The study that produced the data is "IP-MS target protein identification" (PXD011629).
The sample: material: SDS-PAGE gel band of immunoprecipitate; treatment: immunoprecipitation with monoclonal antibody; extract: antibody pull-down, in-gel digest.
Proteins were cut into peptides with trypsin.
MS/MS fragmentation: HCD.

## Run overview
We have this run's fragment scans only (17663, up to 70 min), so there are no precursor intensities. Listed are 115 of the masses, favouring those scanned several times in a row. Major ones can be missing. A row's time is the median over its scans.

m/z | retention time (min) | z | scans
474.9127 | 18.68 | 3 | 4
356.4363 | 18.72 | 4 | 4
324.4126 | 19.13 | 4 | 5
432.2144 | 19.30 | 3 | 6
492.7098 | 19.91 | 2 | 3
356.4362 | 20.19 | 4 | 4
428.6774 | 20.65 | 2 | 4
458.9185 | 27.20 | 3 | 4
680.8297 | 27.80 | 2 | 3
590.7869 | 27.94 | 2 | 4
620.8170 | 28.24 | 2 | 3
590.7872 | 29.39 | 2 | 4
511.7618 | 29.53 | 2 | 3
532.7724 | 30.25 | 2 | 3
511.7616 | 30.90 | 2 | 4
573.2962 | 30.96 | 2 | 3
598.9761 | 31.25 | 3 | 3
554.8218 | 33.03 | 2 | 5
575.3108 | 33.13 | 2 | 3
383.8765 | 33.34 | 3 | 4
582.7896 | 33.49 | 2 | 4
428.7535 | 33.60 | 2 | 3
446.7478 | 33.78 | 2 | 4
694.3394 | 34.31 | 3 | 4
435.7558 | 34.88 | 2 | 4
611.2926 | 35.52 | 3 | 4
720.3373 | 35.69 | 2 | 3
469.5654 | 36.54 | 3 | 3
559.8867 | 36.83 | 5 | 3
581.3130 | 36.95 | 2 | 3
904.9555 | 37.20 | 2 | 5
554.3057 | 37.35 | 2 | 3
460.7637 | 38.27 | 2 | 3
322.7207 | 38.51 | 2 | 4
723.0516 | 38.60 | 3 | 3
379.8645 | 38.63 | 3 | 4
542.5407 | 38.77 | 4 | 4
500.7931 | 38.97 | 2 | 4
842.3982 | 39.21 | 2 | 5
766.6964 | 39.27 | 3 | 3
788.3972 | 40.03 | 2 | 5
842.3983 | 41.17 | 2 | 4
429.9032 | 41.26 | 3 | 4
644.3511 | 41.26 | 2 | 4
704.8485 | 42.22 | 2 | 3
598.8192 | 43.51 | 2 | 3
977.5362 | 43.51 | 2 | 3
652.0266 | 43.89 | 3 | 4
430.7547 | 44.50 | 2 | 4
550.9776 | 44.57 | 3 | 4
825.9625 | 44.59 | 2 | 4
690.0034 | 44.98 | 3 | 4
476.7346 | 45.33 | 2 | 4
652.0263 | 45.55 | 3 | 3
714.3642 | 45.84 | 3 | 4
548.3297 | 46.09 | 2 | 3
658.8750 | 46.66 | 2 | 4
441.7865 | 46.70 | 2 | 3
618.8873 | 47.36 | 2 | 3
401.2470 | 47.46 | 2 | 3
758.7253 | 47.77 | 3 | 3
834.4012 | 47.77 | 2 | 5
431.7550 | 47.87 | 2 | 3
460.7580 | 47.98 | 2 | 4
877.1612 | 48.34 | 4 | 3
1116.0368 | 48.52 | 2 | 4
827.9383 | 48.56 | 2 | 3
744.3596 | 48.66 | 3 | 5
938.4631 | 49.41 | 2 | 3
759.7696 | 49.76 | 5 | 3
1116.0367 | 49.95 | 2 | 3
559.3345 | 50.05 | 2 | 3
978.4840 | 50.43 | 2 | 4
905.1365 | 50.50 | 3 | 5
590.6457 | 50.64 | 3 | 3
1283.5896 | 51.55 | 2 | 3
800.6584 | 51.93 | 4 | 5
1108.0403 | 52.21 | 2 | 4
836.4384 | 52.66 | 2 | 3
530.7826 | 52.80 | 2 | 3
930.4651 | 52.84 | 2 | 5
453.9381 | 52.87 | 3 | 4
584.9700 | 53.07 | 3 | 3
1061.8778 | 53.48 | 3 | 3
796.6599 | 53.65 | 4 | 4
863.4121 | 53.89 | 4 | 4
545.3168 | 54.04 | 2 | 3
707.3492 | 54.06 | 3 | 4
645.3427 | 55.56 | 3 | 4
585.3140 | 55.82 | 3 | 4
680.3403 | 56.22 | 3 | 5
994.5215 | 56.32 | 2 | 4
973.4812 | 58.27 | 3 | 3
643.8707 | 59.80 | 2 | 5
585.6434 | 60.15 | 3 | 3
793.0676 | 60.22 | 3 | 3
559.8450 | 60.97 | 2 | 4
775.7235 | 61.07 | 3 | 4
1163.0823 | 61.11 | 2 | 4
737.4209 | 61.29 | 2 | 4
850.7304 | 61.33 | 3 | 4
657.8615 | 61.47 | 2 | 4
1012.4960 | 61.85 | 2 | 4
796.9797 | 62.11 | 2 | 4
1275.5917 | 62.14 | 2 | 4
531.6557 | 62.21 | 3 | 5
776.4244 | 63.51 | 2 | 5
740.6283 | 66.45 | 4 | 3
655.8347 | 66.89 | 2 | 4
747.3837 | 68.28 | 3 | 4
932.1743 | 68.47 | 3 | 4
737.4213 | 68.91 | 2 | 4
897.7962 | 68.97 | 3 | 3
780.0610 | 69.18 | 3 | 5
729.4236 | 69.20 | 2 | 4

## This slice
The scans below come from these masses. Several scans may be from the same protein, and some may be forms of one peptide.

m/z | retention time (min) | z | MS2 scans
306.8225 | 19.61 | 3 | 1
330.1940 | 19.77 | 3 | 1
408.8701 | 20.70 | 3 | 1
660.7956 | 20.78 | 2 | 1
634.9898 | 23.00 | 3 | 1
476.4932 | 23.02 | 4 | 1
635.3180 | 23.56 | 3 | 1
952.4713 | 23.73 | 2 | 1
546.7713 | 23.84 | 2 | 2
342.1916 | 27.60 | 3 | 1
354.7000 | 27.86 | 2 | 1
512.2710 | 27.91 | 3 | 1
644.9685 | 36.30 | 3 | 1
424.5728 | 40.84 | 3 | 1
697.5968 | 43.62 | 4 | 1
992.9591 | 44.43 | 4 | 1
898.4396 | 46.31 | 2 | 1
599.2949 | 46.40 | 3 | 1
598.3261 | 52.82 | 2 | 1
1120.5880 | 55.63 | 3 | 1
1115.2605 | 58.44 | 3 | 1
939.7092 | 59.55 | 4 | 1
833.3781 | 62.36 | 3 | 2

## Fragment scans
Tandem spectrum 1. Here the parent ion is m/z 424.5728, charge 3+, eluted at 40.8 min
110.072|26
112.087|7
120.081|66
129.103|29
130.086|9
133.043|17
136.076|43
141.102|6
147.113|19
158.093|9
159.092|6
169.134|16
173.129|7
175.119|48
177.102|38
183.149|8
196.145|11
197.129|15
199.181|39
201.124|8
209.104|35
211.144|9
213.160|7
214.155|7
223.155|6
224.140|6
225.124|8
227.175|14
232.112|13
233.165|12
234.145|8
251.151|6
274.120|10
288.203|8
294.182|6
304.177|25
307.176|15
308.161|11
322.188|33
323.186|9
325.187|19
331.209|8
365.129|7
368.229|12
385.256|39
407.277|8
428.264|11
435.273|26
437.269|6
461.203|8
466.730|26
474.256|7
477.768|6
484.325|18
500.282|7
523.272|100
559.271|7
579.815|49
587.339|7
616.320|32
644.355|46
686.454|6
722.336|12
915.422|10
What each peak is:
112.087,R-NH3 immonium
133.043,C(cam) immonium
158.093,y1-NH3
159.092,W immonium
175.119,y1
199.181,a2
227.175,b2
466.730,y7++
523.272,y8++
579.815,y9++
616.320,y5
915.422,y7-NH3
Peptide candidates: {"LLLC[+57.0215]RPWASR": "very high, 99%"}
Protein: Uncharacterized protein C15orf61 (C15orf61, A6NNL5, Homo sapiens)

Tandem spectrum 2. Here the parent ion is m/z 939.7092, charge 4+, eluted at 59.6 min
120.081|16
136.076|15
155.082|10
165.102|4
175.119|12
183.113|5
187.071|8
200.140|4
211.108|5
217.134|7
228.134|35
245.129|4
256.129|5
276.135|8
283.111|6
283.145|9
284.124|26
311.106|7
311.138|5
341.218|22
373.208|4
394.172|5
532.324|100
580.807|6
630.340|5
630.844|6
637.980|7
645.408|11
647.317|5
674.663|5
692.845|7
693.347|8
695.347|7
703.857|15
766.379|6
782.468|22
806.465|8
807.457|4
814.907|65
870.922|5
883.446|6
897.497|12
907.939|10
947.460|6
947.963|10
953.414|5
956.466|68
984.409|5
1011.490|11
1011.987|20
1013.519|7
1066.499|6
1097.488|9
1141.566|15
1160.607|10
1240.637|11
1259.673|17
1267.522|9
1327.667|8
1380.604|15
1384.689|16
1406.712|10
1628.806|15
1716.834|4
What each peak is:
120.081,F immonium
136.076,Y immonium
155.082,int(PG)
175.119,y1
187.071,int(GE)
200.140,a2
211.108,b2-NH3
217.134,int(PF-CO)
228.134,b2
245.129,int(PF)
276.135,int(FQ)
283.111,int(M[+15.9949]Y-CO)
283.145,int(YF-CO)
284.124,int(PGE)
311.106,int(M[+15.9949]Y)
311.138,int(YF)
341.218,b3
532.324,y4
580.807,b10++
630.340,b11++
630.844,b11++ M+1
637.980,y17+++
645.408,y5
692.845,y12++
693.347,y12++ M+1
695.347,b12-NH3++
703.857,b12++
766.379,y13++
782.468,y6
814.907,y14++
870.922,y15-NH3++
897.497,y7
907.939,y16++
947.460,y17-H2O++
947.963,y17-H2O++ M+1
956.466,y17++
1011.490,y18-H2O++
1011.987,y18-NH3++
1141.566,y9
1160.607,b10
1240.637,y10
1259.673,b11
1327.667,y11
1384.689,y12
1406.712,b12
1628.806,y14
1716.834,b14
Peptide candidates: {"LNLLQSHPQEVM[+15.9949]YFQPGEPFGSVEDDHIPFLR": "very high, 99%"}
Protein: Glutaminyl-peptide cyclotransferase-like protein (QPCTL, Q9NXS2, Homo sapiens)

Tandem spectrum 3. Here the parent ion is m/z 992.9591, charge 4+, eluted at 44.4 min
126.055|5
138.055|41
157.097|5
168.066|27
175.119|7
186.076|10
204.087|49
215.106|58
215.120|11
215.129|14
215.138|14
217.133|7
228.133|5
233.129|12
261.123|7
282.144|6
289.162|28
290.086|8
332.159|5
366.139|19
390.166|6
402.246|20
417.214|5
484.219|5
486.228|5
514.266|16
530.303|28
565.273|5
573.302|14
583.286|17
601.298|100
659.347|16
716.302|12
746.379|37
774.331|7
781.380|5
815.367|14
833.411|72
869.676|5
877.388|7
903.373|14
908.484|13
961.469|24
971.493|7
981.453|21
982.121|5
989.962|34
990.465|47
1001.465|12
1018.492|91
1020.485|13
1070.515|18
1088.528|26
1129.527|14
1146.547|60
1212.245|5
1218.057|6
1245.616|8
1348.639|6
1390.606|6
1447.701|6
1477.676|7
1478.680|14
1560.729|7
What each peak is:
157.097,a2
175.119,y1
228.133,int(VQ)
233.129,int(PY-CO)
261.123,int(PY)
282.144,b3
289.162,y2
332.159,int(PFS)
390.166,int(PYE)
402.246,y3
417.214,y7++
484.219,b5-H2O
514.266,int(PPYGV)
530.303,y4
573.302,a6
583.286,b6-H2O
601.298,b6
659.347,y5
746.379,y6
833.411,y7
961.469,y8
981.453,y20-NH3++
989.962,y20++
990.465,y20++ M+1
1001.465,y9-NH3
1018.492,y9
1070.515,b11-H2O
1088.528,b11
1129.527,y10-NH3
1146.547,y10
1218.057,y24++
1245.616,y11
1348.639,b13
1477.676,b14
1560.729,y16
Peptide candidates: {"SPPYGVPTTSTPYEGPTEEPFSSGGGGSVQGQSSEQLNR": "very high, 99%"}
Protein: Mitochondrial outer membrane protein SLC25A46 (SLC25A46, Q96AG3, Homo sapiens)

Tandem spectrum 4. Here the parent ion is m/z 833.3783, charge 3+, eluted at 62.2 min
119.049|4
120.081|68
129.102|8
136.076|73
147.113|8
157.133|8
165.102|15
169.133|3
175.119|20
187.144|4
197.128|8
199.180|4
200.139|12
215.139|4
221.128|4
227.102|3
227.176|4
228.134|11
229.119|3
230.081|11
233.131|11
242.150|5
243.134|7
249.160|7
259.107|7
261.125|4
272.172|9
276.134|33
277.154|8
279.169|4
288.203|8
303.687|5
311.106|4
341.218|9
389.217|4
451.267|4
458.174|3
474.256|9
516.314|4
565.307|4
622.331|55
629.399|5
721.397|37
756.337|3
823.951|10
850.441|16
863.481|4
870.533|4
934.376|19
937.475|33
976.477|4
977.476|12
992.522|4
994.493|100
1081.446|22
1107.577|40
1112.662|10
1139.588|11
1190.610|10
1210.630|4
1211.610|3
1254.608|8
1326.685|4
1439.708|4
What each peak is: none made
Peptide candidates: no confident match

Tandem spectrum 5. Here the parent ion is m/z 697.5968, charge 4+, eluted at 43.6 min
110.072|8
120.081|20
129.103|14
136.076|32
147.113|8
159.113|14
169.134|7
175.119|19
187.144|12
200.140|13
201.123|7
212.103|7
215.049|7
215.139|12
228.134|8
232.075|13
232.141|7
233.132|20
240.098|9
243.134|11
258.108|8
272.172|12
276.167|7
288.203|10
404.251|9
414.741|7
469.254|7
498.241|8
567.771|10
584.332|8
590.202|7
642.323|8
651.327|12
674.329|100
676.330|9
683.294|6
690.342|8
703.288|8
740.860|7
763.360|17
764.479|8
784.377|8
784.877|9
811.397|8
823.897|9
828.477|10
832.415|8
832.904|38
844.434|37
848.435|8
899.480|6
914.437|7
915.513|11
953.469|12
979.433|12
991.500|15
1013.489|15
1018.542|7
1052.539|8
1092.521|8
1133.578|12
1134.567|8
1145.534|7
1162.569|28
What each peak is:
110.072,H immonium
159.113,a2
175.119,y1
272.172,y2
414.741,y7++
498.241,b10-H2O++
642.323,y11-H2O++
651.327,y11++
764.479,y7-CH4SO
828.477,y7
915.513,y8
1013.489,b10
Peptide candidates: {"SVISHSVTSDMQTIEQESPIM[+15.9949]AKPR": "high, 90%"}
Protein: ADP-ribosylation factor GTPase-activating protein 3 (ARFGAP3, Q9NP61, Homo sapiens)

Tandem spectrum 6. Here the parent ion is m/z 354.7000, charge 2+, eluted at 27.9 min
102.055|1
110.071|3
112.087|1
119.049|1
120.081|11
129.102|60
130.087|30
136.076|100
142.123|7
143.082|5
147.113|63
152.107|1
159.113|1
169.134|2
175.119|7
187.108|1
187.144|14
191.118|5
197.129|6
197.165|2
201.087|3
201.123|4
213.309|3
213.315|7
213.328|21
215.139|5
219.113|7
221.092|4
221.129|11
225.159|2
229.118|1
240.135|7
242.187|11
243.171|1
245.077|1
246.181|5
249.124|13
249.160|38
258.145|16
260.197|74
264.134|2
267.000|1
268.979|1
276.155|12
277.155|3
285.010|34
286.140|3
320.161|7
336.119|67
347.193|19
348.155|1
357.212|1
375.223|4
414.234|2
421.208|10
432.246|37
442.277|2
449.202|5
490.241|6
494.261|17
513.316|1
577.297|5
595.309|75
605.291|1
What each peak is: none made
Peptide candidates: unassigned

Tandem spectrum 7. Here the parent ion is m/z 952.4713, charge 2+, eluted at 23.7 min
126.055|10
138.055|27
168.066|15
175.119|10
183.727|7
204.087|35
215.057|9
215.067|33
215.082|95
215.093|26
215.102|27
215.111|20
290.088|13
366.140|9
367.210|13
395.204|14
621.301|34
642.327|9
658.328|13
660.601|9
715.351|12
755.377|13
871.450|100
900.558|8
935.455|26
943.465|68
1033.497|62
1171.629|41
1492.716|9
What each peak is:
175.119,y1
367.210,a4
395.204,b4
621.301,b6
642.327,y12++
658.328,y6
755.377,y14++
871.450,y8
943.465,precursor-H2O++
1033.497,b10
1492.716,y14-NH3
Peptide candidates: {"SLGHPEPLSN[+0.9840]GRPQGNSR": "high, 90%"}
Protein: Presenilin-1 (PSEN1, P49768, Homo sapiens)

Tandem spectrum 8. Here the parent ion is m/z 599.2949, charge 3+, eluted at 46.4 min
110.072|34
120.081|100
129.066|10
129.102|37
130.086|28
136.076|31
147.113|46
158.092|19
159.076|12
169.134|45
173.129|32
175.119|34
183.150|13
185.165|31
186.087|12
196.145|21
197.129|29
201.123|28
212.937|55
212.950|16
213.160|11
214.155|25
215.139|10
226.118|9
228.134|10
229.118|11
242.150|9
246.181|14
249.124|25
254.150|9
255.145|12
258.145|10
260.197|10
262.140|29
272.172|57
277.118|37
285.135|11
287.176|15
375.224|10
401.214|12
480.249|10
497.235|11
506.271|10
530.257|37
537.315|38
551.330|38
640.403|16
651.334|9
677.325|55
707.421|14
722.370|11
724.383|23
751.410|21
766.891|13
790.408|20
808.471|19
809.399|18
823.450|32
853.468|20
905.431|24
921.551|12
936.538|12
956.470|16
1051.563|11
What each peak is:
120.081,F immonium
158.092,y1-NH3
173.129,a2
175.119,y1
201.123,b2
254.150,b3-H2O
255.145,y2-NH3
272.172,y2
401.214,y3
530.257,y4
677.325,y5
790.408,y6
905.431,y7
Peptide candidates: {"LSASSSISSADLFEEPR": "very high, 99%"}
Protein: ADP-ribosylation factor GTPase-activating protein 3 (ARFGAP3, Q9NP61, Homo sapiens)

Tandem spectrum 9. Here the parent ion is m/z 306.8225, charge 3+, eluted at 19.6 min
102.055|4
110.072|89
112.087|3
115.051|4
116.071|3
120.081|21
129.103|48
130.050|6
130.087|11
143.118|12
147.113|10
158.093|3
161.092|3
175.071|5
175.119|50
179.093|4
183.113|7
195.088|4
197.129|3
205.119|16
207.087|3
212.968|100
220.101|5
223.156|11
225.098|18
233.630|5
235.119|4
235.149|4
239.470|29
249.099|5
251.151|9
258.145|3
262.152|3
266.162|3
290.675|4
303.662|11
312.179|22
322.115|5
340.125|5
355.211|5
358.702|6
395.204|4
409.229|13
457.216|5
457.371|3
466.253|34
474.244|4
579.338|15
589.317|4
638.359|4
What each peak is:
110.072,H immonium
112.087,R-NH3 immonium
158.093,y1-NH3
175.071,a2
175.119,y1
205.119,y3++
207.087,int(SH-H2O)
223.156,int(HL-CO)
225.098,int(SH)
233.630,y4++
235.119,int(PH)
239.470,y6+++
251.151,int(HL)
312.179,y2
322.115,b3-H2O
340.125,b3
358.702,y6++
395.204,int(SHLG)
409.229,y3
466.253,y4
579.338,y5
Peptide candidates: {"DSHLGPHR": "very high, 99%"}
Protein: Presenilin-1 (PSEN1, P49768, Homo sapiens)

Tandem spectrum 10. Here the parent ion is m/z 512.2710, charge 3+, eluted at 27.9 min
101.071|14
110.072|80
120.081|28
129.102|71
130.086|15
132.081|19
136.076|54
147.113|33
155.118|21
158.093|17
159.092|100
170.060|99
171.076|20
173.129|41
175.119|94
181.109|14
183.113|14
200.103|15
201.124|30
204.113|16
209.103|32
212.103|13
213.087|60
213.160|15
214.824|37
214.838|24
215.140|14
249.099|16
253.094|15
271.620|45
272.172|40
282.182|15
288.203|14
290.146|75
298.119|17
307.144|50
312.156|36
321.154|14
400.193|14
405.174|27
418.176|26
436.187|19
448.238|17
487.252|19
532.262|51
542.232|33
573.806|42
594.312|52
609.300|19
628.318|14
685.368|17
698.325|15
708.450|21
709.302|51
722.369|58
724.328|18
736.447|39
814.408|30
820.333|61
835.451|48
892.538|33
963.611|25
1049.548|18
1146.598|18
What each peak is:
101.071,Q immonium
110.072,H immonium
158.093,y1-NH3
173.129,a2
175.119,y1
183.113,b2-H2O
201.124,b2
272.172,y2
312.156,int(PDV)
573.806,y10++
594.312,y5
722.369,y6
835.451,y7
1049.548,y9
1146.598,y10
Peptide candidates: {"LSTSPDVIQGHQPR": "very high, 99%"}
Protein: Ubiquitin-conjugating enzyme E2 J1 (UBE2J1, Q9Y385, Homo sapiens)

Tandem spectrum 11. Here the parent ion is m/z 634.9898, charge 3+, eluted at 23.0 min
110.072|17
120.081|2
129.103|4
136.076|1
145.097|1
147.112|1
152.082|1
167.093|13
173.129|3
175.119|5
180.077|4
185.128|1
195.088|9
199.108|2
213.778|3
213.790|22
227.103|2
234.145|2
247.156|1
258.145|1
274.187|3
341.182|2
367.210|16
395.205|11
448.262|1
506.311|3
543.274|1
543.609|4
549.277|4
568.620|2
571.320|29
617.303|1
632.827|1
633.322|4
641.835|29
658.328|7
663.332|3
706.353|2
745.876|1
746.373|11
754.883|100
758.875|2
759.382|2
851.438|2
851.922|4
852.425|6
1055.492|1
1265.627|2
Compared with scan 7, the neutral mass is about 0.98 Da lighter. Recurring here: that scan's b4, y1 and y6. Shifted by that mass, divided by the ion's charge: that scan's y12++ to 641.835, y14++ to 754.883.
What each peak is:
110.072,H immonium
167.093,int(GH-CO)
173.129,a2
175.119,y1
195.088,int(GH)
199.108,int(PE-CO)
227.103,int(PE)
258.145,b3
367.210,a4
395.205,b4
549.277,y15+++
632.827,y12-H2O++
633.322,y12-NH3++
641.835,y12++
658.328,y6
663.332,b13-NH3++
706.353,y13++
745.876,y14-H2O++
746.373,y14-NH3++
754.883,y14++
851.922,y16++
852.425,y16++ M+1
1055.492,y10-NH3
1265.627,y12-NH3
Peptide candidates: {"SLGHPEPLSNGRPQGNSR": "high, 90%"}
Protein: Presenilin-1 (PSEN1, P49768, Homo sapiens)

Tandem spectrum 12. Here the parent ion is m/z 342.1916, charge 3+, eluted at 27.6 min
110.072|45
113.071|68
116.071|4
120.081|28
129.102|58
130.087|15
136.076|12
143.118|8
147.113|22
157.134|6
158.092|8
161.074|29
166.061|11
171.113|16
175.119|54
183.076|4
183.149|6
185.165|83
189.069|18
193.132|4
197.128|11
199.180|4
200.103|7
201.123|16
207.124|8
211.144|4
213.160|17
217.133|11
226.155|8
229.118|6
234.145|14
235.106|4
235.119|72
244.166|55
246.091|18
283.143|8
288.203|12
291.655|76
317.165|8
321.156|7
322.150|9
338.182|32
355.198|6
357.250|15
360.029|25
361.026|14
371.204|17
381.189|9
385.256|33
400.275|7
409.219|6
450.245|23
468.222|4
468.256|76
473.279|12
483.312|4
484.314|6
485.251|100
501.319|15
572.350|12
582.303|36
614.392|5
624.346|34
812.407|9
What each peak is:
110.072,H immonium
129.102,y1-H2O
130.087,y1-NH3
147.113,y1
185.165,a2
213.160,b2
234.145,y2
246.091,int(GMG)
322.150,int(PHS)
371.204,y3
450.245,y4-H2O
468.256,y4
624.346,y6
812.407,y8
Peptide candidates: {"VIGMGVPHSK": "very high, 99%"}
Protein: Mitochondrial outer membrane protein SLC25A46 (SLC25A46, Q96AG3, Homo sapiens)

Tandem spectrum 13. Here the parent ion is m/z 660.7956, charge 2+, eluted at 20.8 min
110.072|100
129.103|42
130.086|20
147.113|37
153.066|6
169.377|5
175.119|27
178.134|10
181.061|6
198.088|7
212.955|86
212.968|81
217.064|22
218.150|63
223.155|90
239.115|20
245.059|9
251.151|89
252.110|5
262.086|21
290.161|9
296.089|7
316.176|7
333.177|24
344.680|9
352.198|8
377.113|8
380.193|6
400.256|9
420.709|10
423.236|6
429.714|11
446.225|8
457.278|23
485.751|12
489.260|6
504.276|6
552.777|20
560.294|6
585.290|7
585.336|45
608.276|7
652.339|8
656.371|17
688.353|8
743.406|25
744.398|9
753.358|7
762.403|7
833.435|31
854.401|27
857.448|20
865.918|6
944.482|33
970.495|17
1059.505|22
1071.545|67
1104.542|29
What each peak is:
129.103,y1-H2O
130.086,y1-NH3
147.113,y1
198.088,b2-CH4SO
245.059,b2-NH3
262.086,b2
377.113,b3
400.256,y4
457.278,y5
585.336,y7
656.371,y8
743.406,y9
857.448,y10
944.482,y11
1059.505,y12
Peptide candidates: {"M[+15.9949]NDSNSAGAGGPVK": "very high, 99%"}
Protein: Ras-related protein Rab-8B (RAB8B, Q92930, Homo sapiens)
Likely co-fragmented peptide: HLTHAQSTLDAK (2+), giving y2 218.150, b2 251.151, y3 333.177, b3 352.198, b4 489.260, b5 560.294, b6 688.353, y7 762.403, y8 833.435, y9 970.495, y10 1071.545, b10 1104.542

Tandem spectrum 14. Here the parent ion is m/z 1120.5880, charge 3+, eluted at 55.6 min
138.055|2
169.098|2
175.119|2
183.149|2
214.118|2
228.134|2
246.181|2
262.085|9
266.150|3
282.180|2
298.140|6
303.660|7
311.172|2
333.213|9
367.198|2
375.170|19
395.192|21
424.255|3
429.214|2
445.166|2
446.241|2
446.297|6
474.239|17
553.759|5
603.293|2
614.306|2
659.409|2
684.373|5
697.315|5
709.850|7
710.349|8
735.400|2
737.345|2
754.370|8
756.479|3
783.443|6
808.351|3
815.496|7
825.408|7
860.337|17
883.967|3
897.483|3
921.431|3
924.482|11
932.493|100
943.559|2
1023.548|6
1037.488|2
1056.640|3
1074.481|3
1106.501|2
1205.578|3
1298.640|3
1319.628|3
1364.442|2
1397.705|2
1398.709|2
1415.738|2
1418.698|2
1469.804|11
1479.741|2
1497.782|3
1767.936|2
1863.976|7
What each peak is:
169.098,int(PA)
214.118,int(VN)
228.134,int(NI)
246.181,y2
262.085,b2
266.150,int(PPA)
298.140,int(PAE)
311.172,b3-CH4SO
333.213,y3
375.170,b3
395.192,int(PPAE)
424.255,int(NIVP)
445.166,int(NTND)
446.241,a4
446.297,y4
474.239,b4
659.409,y6
684.373,b6
735.400,y14++
783.443,b7
815.496,y8
883.967,y17++
897.483,b8
932.493,y18++
943.559,y9
1056.640,y10
1298.640,b12
1397.705,b13
1398.709,b13 M+1
1469.804,y14
1479.741,b14-NH3
1863.976,y18
Peptide candidates: {"M[+15.9949]NIVPIVNTNDAVVPPAEPNSDLQGVNVISVK": "very high, 99%"}
Protein: Delta-1-pyrroline-5-carboxylate synthase (ALDH18A1, P54886, Homo sapiens)

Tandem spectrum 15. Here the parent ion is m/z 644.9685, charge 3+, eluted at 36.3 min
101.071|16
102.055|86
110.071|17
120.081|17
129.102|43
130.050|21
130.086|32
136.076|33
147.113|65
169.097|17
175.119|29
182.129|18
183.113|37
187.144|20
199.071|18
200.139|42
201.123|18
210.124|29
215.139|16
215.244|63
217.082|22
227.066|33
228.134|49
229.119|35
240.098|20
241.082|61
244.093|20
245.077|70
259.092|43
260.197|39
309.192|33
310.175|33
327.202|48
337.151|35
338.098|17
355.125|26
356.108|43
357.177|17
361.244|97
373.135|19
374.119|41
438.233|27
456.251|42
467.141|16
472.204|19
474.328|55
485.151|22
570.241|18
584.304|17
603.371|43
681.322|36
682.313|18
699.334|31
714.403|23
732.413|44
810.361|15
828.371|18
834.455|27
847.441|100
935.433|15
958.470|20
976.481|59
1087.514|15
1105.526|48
What each peak is:
101.071,a1
102.055,E immonium
129.102,y1-H2O
130.086,y1-NH3
147.113,y1
187.144,int(LT-CO)
200.139,a2
201.123,int(VE-CO)
210.124,b2-H2O
215.139,int(LT)
217.082,int(DE-CO)
227.066,int(DE-H2O)
228.134,b2
229.119,int(VE)
241.082,int(EE-H2O)
244.093,int(QD)
245.077,int(DE)
259.092,int(EE)
260.197,y2
309.192,b3-H2O
310.175,b3-NH3
327.202,b3
355.125,int(EQD-H2O)
356.108,int(DEE-H2O)
357.177,int(VEQ)
361.244,y3
373.135,int(EQD)
374.119,int(DEE)
438.233,b4-H2O
472.204,int(VEQD)
474.328,y4
584.304,b5
603.371,y5
681.322,b6-H2O
699.334,b6
714.403,y6-H2O
732.413,y6
810.361,b7-H2O
828.371,b7
847.441,y7
958.470,y8-H2O
976.481,y8
1087.514,y9-H2O
1105.526,y9
Peptide candidates: {"QVVEQDEEEDEELTLK": "very high, 99%"}
Protein: Presenilin-1 (PSEN1, P49768, Homo sapiens)

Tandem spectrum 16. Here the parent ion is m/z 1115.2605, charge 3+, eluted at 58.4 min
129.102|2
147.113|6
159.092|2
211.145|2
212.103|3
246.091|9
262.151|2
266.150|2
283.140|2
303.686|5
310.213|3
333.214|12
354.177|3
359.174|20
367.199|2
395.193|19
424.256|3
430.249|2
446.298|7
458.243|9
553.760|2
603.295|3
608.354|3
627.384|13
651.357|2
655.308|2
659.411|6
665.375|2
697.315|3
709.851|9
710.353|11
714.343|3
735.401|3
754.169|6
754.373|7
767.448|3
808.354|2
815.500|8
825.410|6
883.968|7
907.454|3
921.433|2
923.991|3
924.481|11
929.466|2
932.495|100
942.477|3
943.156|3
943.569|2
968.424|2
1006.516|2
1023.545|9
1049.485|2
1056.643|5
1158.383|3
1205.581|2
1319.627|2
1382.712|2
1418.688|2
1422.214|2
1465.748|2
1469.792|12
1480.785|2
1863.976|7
Compared with scan 14, this peptide measures about 15.98 Da lighter. The peaks in common include scan 14's y6, y8, y10, y14, y14++, y17++, y18 and y18++. Moved by the same mass: scan 14's b7 to 767.448.
What each peak is:
129.102,y1-H2O
147.113,y1
211.145,int(PI)
212.103,int(PN)
246.091,b2
266.150,int(PPA)
310.213,int(IVP)
333.214,y3
359.174,b3
395.193,int(PPAE)
424.256,int(NIVP)
430.249,a4
446.298,y4
458.243,b4
651.357,b6-NH3
655.308,int(PNSDLQ)
659.411,y6
735.401,y14++
767.448,b7
815.500,y8
883.968,y17++
932.495,y18++
1056.643,y10
1469.792,y14
1480.785,b14
1863.976,y18
Peptide candidates: {"MNIVPIVNTNDAVVPPAEPNSDLQGVNVISVK": "high, 90%"}
Protein: Delta-1-pyrroline-5-carboxylate synthase (ALDH18A1, P54886, Homo sapiens)

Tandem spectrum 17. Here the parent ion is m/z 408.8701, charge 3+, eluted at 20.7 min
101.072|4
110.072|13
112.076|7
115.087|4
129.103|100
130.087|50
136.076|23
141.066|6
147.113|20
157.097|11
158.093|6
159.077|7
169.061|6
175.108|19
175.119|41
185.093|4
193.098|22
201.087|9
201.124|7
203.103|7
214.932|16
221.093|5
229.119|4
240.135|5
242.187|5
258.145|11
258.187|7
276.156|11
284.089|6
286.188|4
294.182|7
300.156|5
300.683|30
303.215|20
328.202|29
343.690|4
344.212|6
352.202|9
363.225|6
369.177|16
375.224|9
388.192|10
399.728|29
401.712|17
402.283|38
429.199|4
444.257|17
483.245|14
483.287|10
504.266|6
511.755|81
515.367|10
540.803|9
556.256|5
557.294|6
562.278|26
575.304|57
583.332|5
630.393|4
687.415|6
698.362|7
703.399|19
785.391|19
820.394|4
What each peak is:
136.076,Y immonium
158.093,y1-NH3
175.108,a2
175.119,y1
185.093,b2-H2O
203.103,b2
300.683,y5++
401.712,y7++
444.257,y4
483.245,y8++
511.755,y9++
562.278,y10++
583.332,y5-NH3
698.362,y6-NH3
785.391,y7-NH3
Peptide candidates: {"TTGYSDRPTAR": "very high, 99%"}
Protein: ADP-ribosylation factor GTPase-activating protein 3 (ARFGAP3, Q9NP61, Homo sapiens)

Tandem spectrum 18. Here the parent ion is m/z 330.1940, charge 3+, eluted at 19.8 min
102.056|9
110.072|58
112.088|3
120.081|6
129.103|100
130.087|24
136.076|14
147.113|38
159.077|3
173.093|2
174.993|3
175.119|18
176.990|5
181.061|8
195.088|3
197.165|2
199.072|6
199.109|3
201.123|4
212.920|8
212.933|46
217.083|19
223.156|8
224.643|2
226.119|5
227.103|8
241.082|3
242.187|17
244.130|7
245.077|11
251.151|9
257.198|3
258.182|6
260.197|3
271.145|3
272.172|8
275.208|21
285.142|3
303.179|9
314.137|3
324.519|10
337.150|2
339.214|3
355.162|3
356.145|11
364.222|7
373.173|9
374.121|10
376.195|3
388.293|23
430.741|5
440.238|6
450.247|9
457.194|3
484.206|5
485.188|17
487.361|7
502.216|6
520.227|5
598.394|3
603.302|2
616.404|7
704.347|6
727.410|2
What each peak is:
102.056,E immonium
129.103,y1-H2O
130.087,y1-NH3
147.113,y1
226.119,b2-H2O
227.103,b2-NH3
244.130,b2
257.198,y2-H2O
258.182,y2-NH3
275.208,y2
324.519,precursor-NH3+++
355.162,b3-H2O
356.145,b3-NH3
364.222,y6-H2O++
373.173,b3
374.121,int(DEE)
388.293,y3
430.741,y7++
484.206,b4-H2O
485.188,b4-NH3
487.361,y4
502.216,b4
598.394,y5-H2O
616.404,y5
Peptide candidates: {"KDEEVLKK": "very high, 99%"}
Protein: ATP-dependent RNA helicase DDX39A (DDX39A, O00148, Homo sapiens) (or a close relative)

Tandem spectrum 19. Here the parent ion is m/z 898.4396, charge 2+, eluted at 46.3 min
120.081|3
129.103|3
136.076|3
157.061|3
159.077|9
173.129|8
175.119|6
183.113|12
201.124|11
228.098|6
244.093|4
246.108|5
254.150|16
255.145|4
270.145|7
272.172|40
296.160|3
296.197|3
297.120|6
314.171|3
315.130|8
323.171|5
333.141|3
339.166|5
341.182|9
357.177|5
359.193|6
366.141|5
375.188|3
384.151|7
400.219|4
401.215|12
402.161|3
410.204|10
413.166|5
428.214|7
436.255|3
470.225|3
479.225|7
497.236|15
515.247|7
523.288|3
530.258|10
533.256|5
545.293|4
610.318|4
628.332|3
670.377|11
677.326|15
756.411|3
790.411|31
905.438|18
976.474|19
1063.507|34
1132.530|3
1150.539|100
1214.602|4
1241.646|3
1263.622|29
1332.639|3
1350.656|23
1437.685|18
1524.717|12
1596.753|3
Same neutral mass as scan 8, in a different charge state and at about the same time. Shared peaks include that scan's b2, y1, y2, y3, y4, y5, y6 and y7.
What each peak is:
120.081,F immonium
159.077,int(SA)
173.129,a2
175.119,y1
183.113,b2-H2O
201.124,b2
228.098,int(SAS-H2O)
246.108,int(SAS)
254.150,b3-H2O
255.145,y2-NH3
272.172,y2
333.141,int(SASS)
341.182,b4-H2O
359.193,b4
375.188,int(SSSI)
401.215,y3
428.214,b5-H2O
515.247,b6-H2O
530.258,y4
533.256,b6
628.332,b7-H2O
677.326,y5
790.411,y6
905.438,y7
976.474,y8
1063.507,y9
1132.530,y10-H2O
1150.539,y10
1263.622,y11
1332.639,y12-H2O
1350.656,y12
1437.685,y13
1524.717,b15
Peptide candidates: {"LSASSSISSADLFEEPR": "very high, 99%"}
Protein: ADP-ribosylation factor GTPase-activating protein 3 (ARFGAP3, Q9NP61, Homo sapiens)

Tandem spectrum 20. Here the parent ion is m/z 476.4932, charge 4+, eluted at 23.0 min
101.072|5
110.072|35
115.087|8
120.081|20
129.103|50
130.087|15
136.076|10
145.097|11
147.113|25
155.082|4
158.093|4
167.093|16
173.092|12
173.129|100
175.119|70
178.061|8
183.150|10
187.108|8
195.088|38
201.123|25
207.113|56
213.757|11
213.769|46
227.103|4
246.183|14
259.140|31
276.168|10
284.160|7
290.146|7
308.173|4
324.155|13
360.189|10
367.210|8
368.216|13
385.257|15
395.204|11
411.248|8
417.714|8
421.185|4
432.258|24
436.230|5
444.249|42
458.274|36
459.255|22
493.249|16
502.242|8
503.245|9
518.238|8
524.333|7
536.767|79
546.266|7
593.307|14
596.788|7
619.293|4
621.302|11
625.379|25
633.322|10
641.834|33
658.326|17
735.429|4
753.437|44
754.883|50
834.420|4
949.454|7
Same neutral mass as scan 11, in a different charge state and at about the same time. Recurring here: that scan's b4, y1, y6, y12++ and y14++.
What each peak is:
101.072,Q immonium
110.072,H immonium
158.093,y1-NH3
173.129,a2
175.119,y1
201.123,b2
308.173,int(LGH)
324.155,int(PEP)
367.210,a4
395.204,b4
421.185,int(GHPE)
436.230,y8++
493.249,y9++
536.767,y10++
593.307,y11++
621.302,b6
633.322,y12-NH3++
641.834,y12++
658.326,y6
754.883,y14++
Peptide candidates: {"SLGHPEPLSNGRPQGNSR": "very high, 99%"}
Protein: Presenilin-1 (PSEN1, P49768, Homo sapiens)

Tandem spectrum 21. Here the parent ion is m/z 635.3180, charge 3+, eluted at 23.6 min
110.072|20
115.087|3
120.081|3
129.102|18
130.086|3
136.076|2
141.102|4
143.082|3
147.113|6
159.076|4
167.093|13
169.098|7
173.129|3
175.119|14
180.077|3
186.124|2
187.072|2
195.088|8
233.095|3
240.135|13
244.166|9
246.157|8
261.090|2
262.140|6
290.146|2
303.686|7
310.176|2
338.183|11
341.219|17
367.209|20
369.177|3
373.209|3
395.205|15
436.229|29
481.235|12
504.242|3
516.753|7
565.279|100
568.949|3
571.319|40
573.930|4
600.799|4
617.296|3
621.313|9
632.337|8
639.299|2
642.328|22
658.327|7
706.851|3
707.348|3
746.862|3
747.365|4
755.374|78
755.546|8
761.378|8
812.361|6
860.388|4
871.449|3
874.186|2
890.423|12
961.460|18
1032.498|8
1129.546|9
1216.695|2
The same neutral mass as scan 7, in a different charge state and at about the same time. Recurring here: scan 7's b4, y1, y6, y8, y12++ and y14++.
What each peak is:
110.072,H immonium
173.129,a2
175.119,y1
240.135,b3-H2O
367.209,a4
395.205,b4
436.229,y8++
639.299,int(PEPLSN[+0.9840])
642.328,y12++
658.327,y6
706.851,y13++
707.348,y13++ M+1
746.862,y14-NH3++
747.365,y14-NH3++ M+1
755.374,y14++
871.449,y8
Peptide candidates: {"SLGHPEPLSN[+0.9840]GRPQGNSR": "high, 90%"}
Protein: Presenilin-1 (PSEN1, P49768, Homo sapiens)

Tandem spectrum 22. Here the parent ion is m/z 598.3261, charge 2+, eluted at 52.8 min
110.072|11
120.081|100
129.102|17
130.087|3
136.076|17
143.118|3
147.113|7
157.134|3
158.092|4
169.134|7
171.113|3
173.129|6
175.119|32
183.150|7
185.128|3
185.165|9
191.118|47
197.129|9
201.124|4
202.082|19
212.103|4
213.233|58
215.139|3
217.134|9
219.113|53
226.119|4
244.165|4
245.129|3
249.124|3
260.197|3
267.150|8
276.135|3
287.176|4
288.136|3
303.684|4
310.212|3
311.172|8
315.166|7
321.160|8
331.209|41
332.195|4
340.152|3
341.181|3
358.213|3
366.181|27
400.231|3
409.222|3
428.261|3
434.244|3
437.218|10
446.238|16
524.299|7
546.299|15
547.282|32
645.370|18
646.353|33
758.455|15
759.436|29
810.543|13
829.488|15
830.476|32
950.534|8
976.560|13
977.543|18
What each peak is:
120.081,F immonium
157.134,int(AL-CO)
158.092,y1-NH3
173.129,int(VT-CO)
175.119,y1
185.128,int(AL)
191.118,a2
201.124,int(VT)
219.113,b2
315.166,y6-NH3++
331.209,y3
332.195,int(FAL)
366.181,b3
409.222,a4
437.218,b4
446.238,y4
547.282,y5
646.353,y6
759.436,y7
830.476,y8
977.543,y9
Peptide candidates: {"AFFALVTN[+0.9840]GVR": "very high, 98%"}
Protein: 5'-AMP-activated protein kinase subunit gamma-1 (PRKAG1, P54619, Homo sapiens)

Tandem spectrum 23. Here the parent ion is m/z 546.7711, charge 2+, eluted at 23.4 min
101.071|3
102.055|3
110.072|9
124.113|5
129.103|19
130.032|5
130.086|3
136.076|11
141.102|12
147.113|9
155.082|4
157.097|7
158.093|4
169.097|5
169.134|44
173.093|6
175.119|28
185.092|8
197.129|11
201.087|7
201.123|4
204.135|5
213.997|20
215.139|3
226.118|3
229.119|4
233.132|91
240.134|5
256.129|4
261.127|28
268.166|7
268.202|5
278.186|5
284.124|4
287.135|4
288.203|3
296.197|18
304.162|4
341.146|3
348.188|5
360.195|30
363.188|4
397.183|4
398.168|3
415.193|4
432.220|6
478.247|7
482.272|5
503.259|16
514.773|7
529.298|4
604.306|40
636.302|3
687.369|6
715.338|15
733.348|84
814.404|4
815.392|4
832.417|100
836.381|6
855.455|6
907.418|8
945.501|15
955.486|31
What each peak is:
101.071,Q immonium
102.055,E immonium
155.082,int(TA-H2O)
158.093,y1-NH3
173.093,int(TA)
175.119,y1
197.129,b2-CH4SO
201.123,int(VE-CO)
229.119,int(VE)
233.132,a2
261.127,b2
287.135,y2-NH3
296.197,b3-CH4SO
304.162,y2
360.195,b3
415.193,y3-NH3
432.220,y3
503.259,y4
514.773,precursor-CH4SO++
604.306,y5
715.338,y6-H2O
733.348,y6
814.404,y7-H2O
815.392,y7-NH3
832.417,y7
945.501,y8
Peptide candidates: {"M[+15.9949]LVETAQER": "very high, 99%"}
Protein: Presenilin-1 (PSEN1, P49768, Homo sapiens) (or a close relative)

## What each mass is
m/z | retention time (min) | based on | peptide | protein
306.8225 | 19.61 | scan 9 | DSHLGPHR | PSEN1
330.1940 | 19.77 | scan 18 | KDEEVLKK | DDX39A (or a close relative)
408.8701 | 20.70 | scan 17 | TTGYSDRPTAR | ARFGAP3
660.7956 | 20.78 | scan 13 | M[+15.9949]NDSNSAGAGGPVK | RAB8B
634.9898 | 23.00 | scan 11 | SLGHPEPLSNGRPQGNSR | PSEN1
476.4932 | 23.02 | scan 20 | SLGHPEPLSNGRPQGNSR | PSEN1
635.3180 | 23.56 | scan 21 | SLGHPEPLSN[+0.9840]GRPQGNSR | PSEN1
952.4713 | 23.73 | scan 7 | SLGHPEPLSN[+0.9840]GRPQGNSR | PSEN1
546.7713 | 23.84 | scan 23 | M[+15.9949]LVETAQER | PSEN1 (or a close relative)
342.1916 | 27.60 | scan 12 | VIGMGVPHSK | SLC25A46
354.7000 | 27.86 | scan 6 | unknown | -
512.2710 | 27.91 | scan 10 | LSTSPDVIQGHQPR | UBE2J1
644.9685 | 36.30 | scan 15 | QVVEQDEEEDEELTLK | PSEN1
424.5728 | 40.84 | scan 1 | LLLC[+57.0215]RPWASR | C15orf61
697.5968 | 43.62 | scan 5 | SVISHSVTSDMQTIEQESPIM[+15.9949]AKPR | ARFGAP3
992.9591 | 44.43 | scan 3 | SPPYGVPTTSTPYEGPTEEPFSSGGGGSVQGQSSEQLNR | SLC25A46
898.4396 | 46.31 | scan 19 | LSASSSISSADLFEEPR | ARFGAP3
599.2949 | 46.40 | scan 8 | LSASSSISSADLFEEPR | ARFGAP3
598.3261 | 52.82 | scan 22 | AFFALVTN[+0.9840]GVR | PRKAG1
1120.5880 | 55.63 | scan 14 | M[+15.9949]NIVPIVNTNDAVVPPAEPNSDLQGVNVISVK | ALDH18A1
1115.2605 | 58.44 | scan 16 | MNIVPIVNTNDAVVPPAEPNSDLQGVNVISVK | ALDH18A1
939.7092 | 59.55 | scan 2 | LNLLQSHPQEVM[+15.9949]YFQPGEPFGSVEDDHIPFLR | QPCTL
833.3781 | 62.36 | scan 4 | unknown | -

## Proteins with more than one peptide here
- Scans 3 and 12: 2 peptides of Mitochondrial outer membrane protein SLC25A46 (SLC25A46, Q96AG3, Homo sapiens). These scans cover residues 61-99 and 247-256 of its 418 residues.
- Scans 5, 8, 17 and 19: 3 peptides of ADP-ribosylation factor GTPase-activating protein 3 (ARFGAP3, Q9NP61, Homo sapiens). These scans cover residues 314-338, 393-403 and 450-466 of its 516 residues.
- Scans 7, 9, 11, 15, 20, 21 and 23: 4 peptides of Presenilin-1 (PSEN1, P49768, Homo sapiens). These scans cover residues 43-76, 270-278 and 345-352 of its 467 residues. 1 of the peptides could also come from a close relative.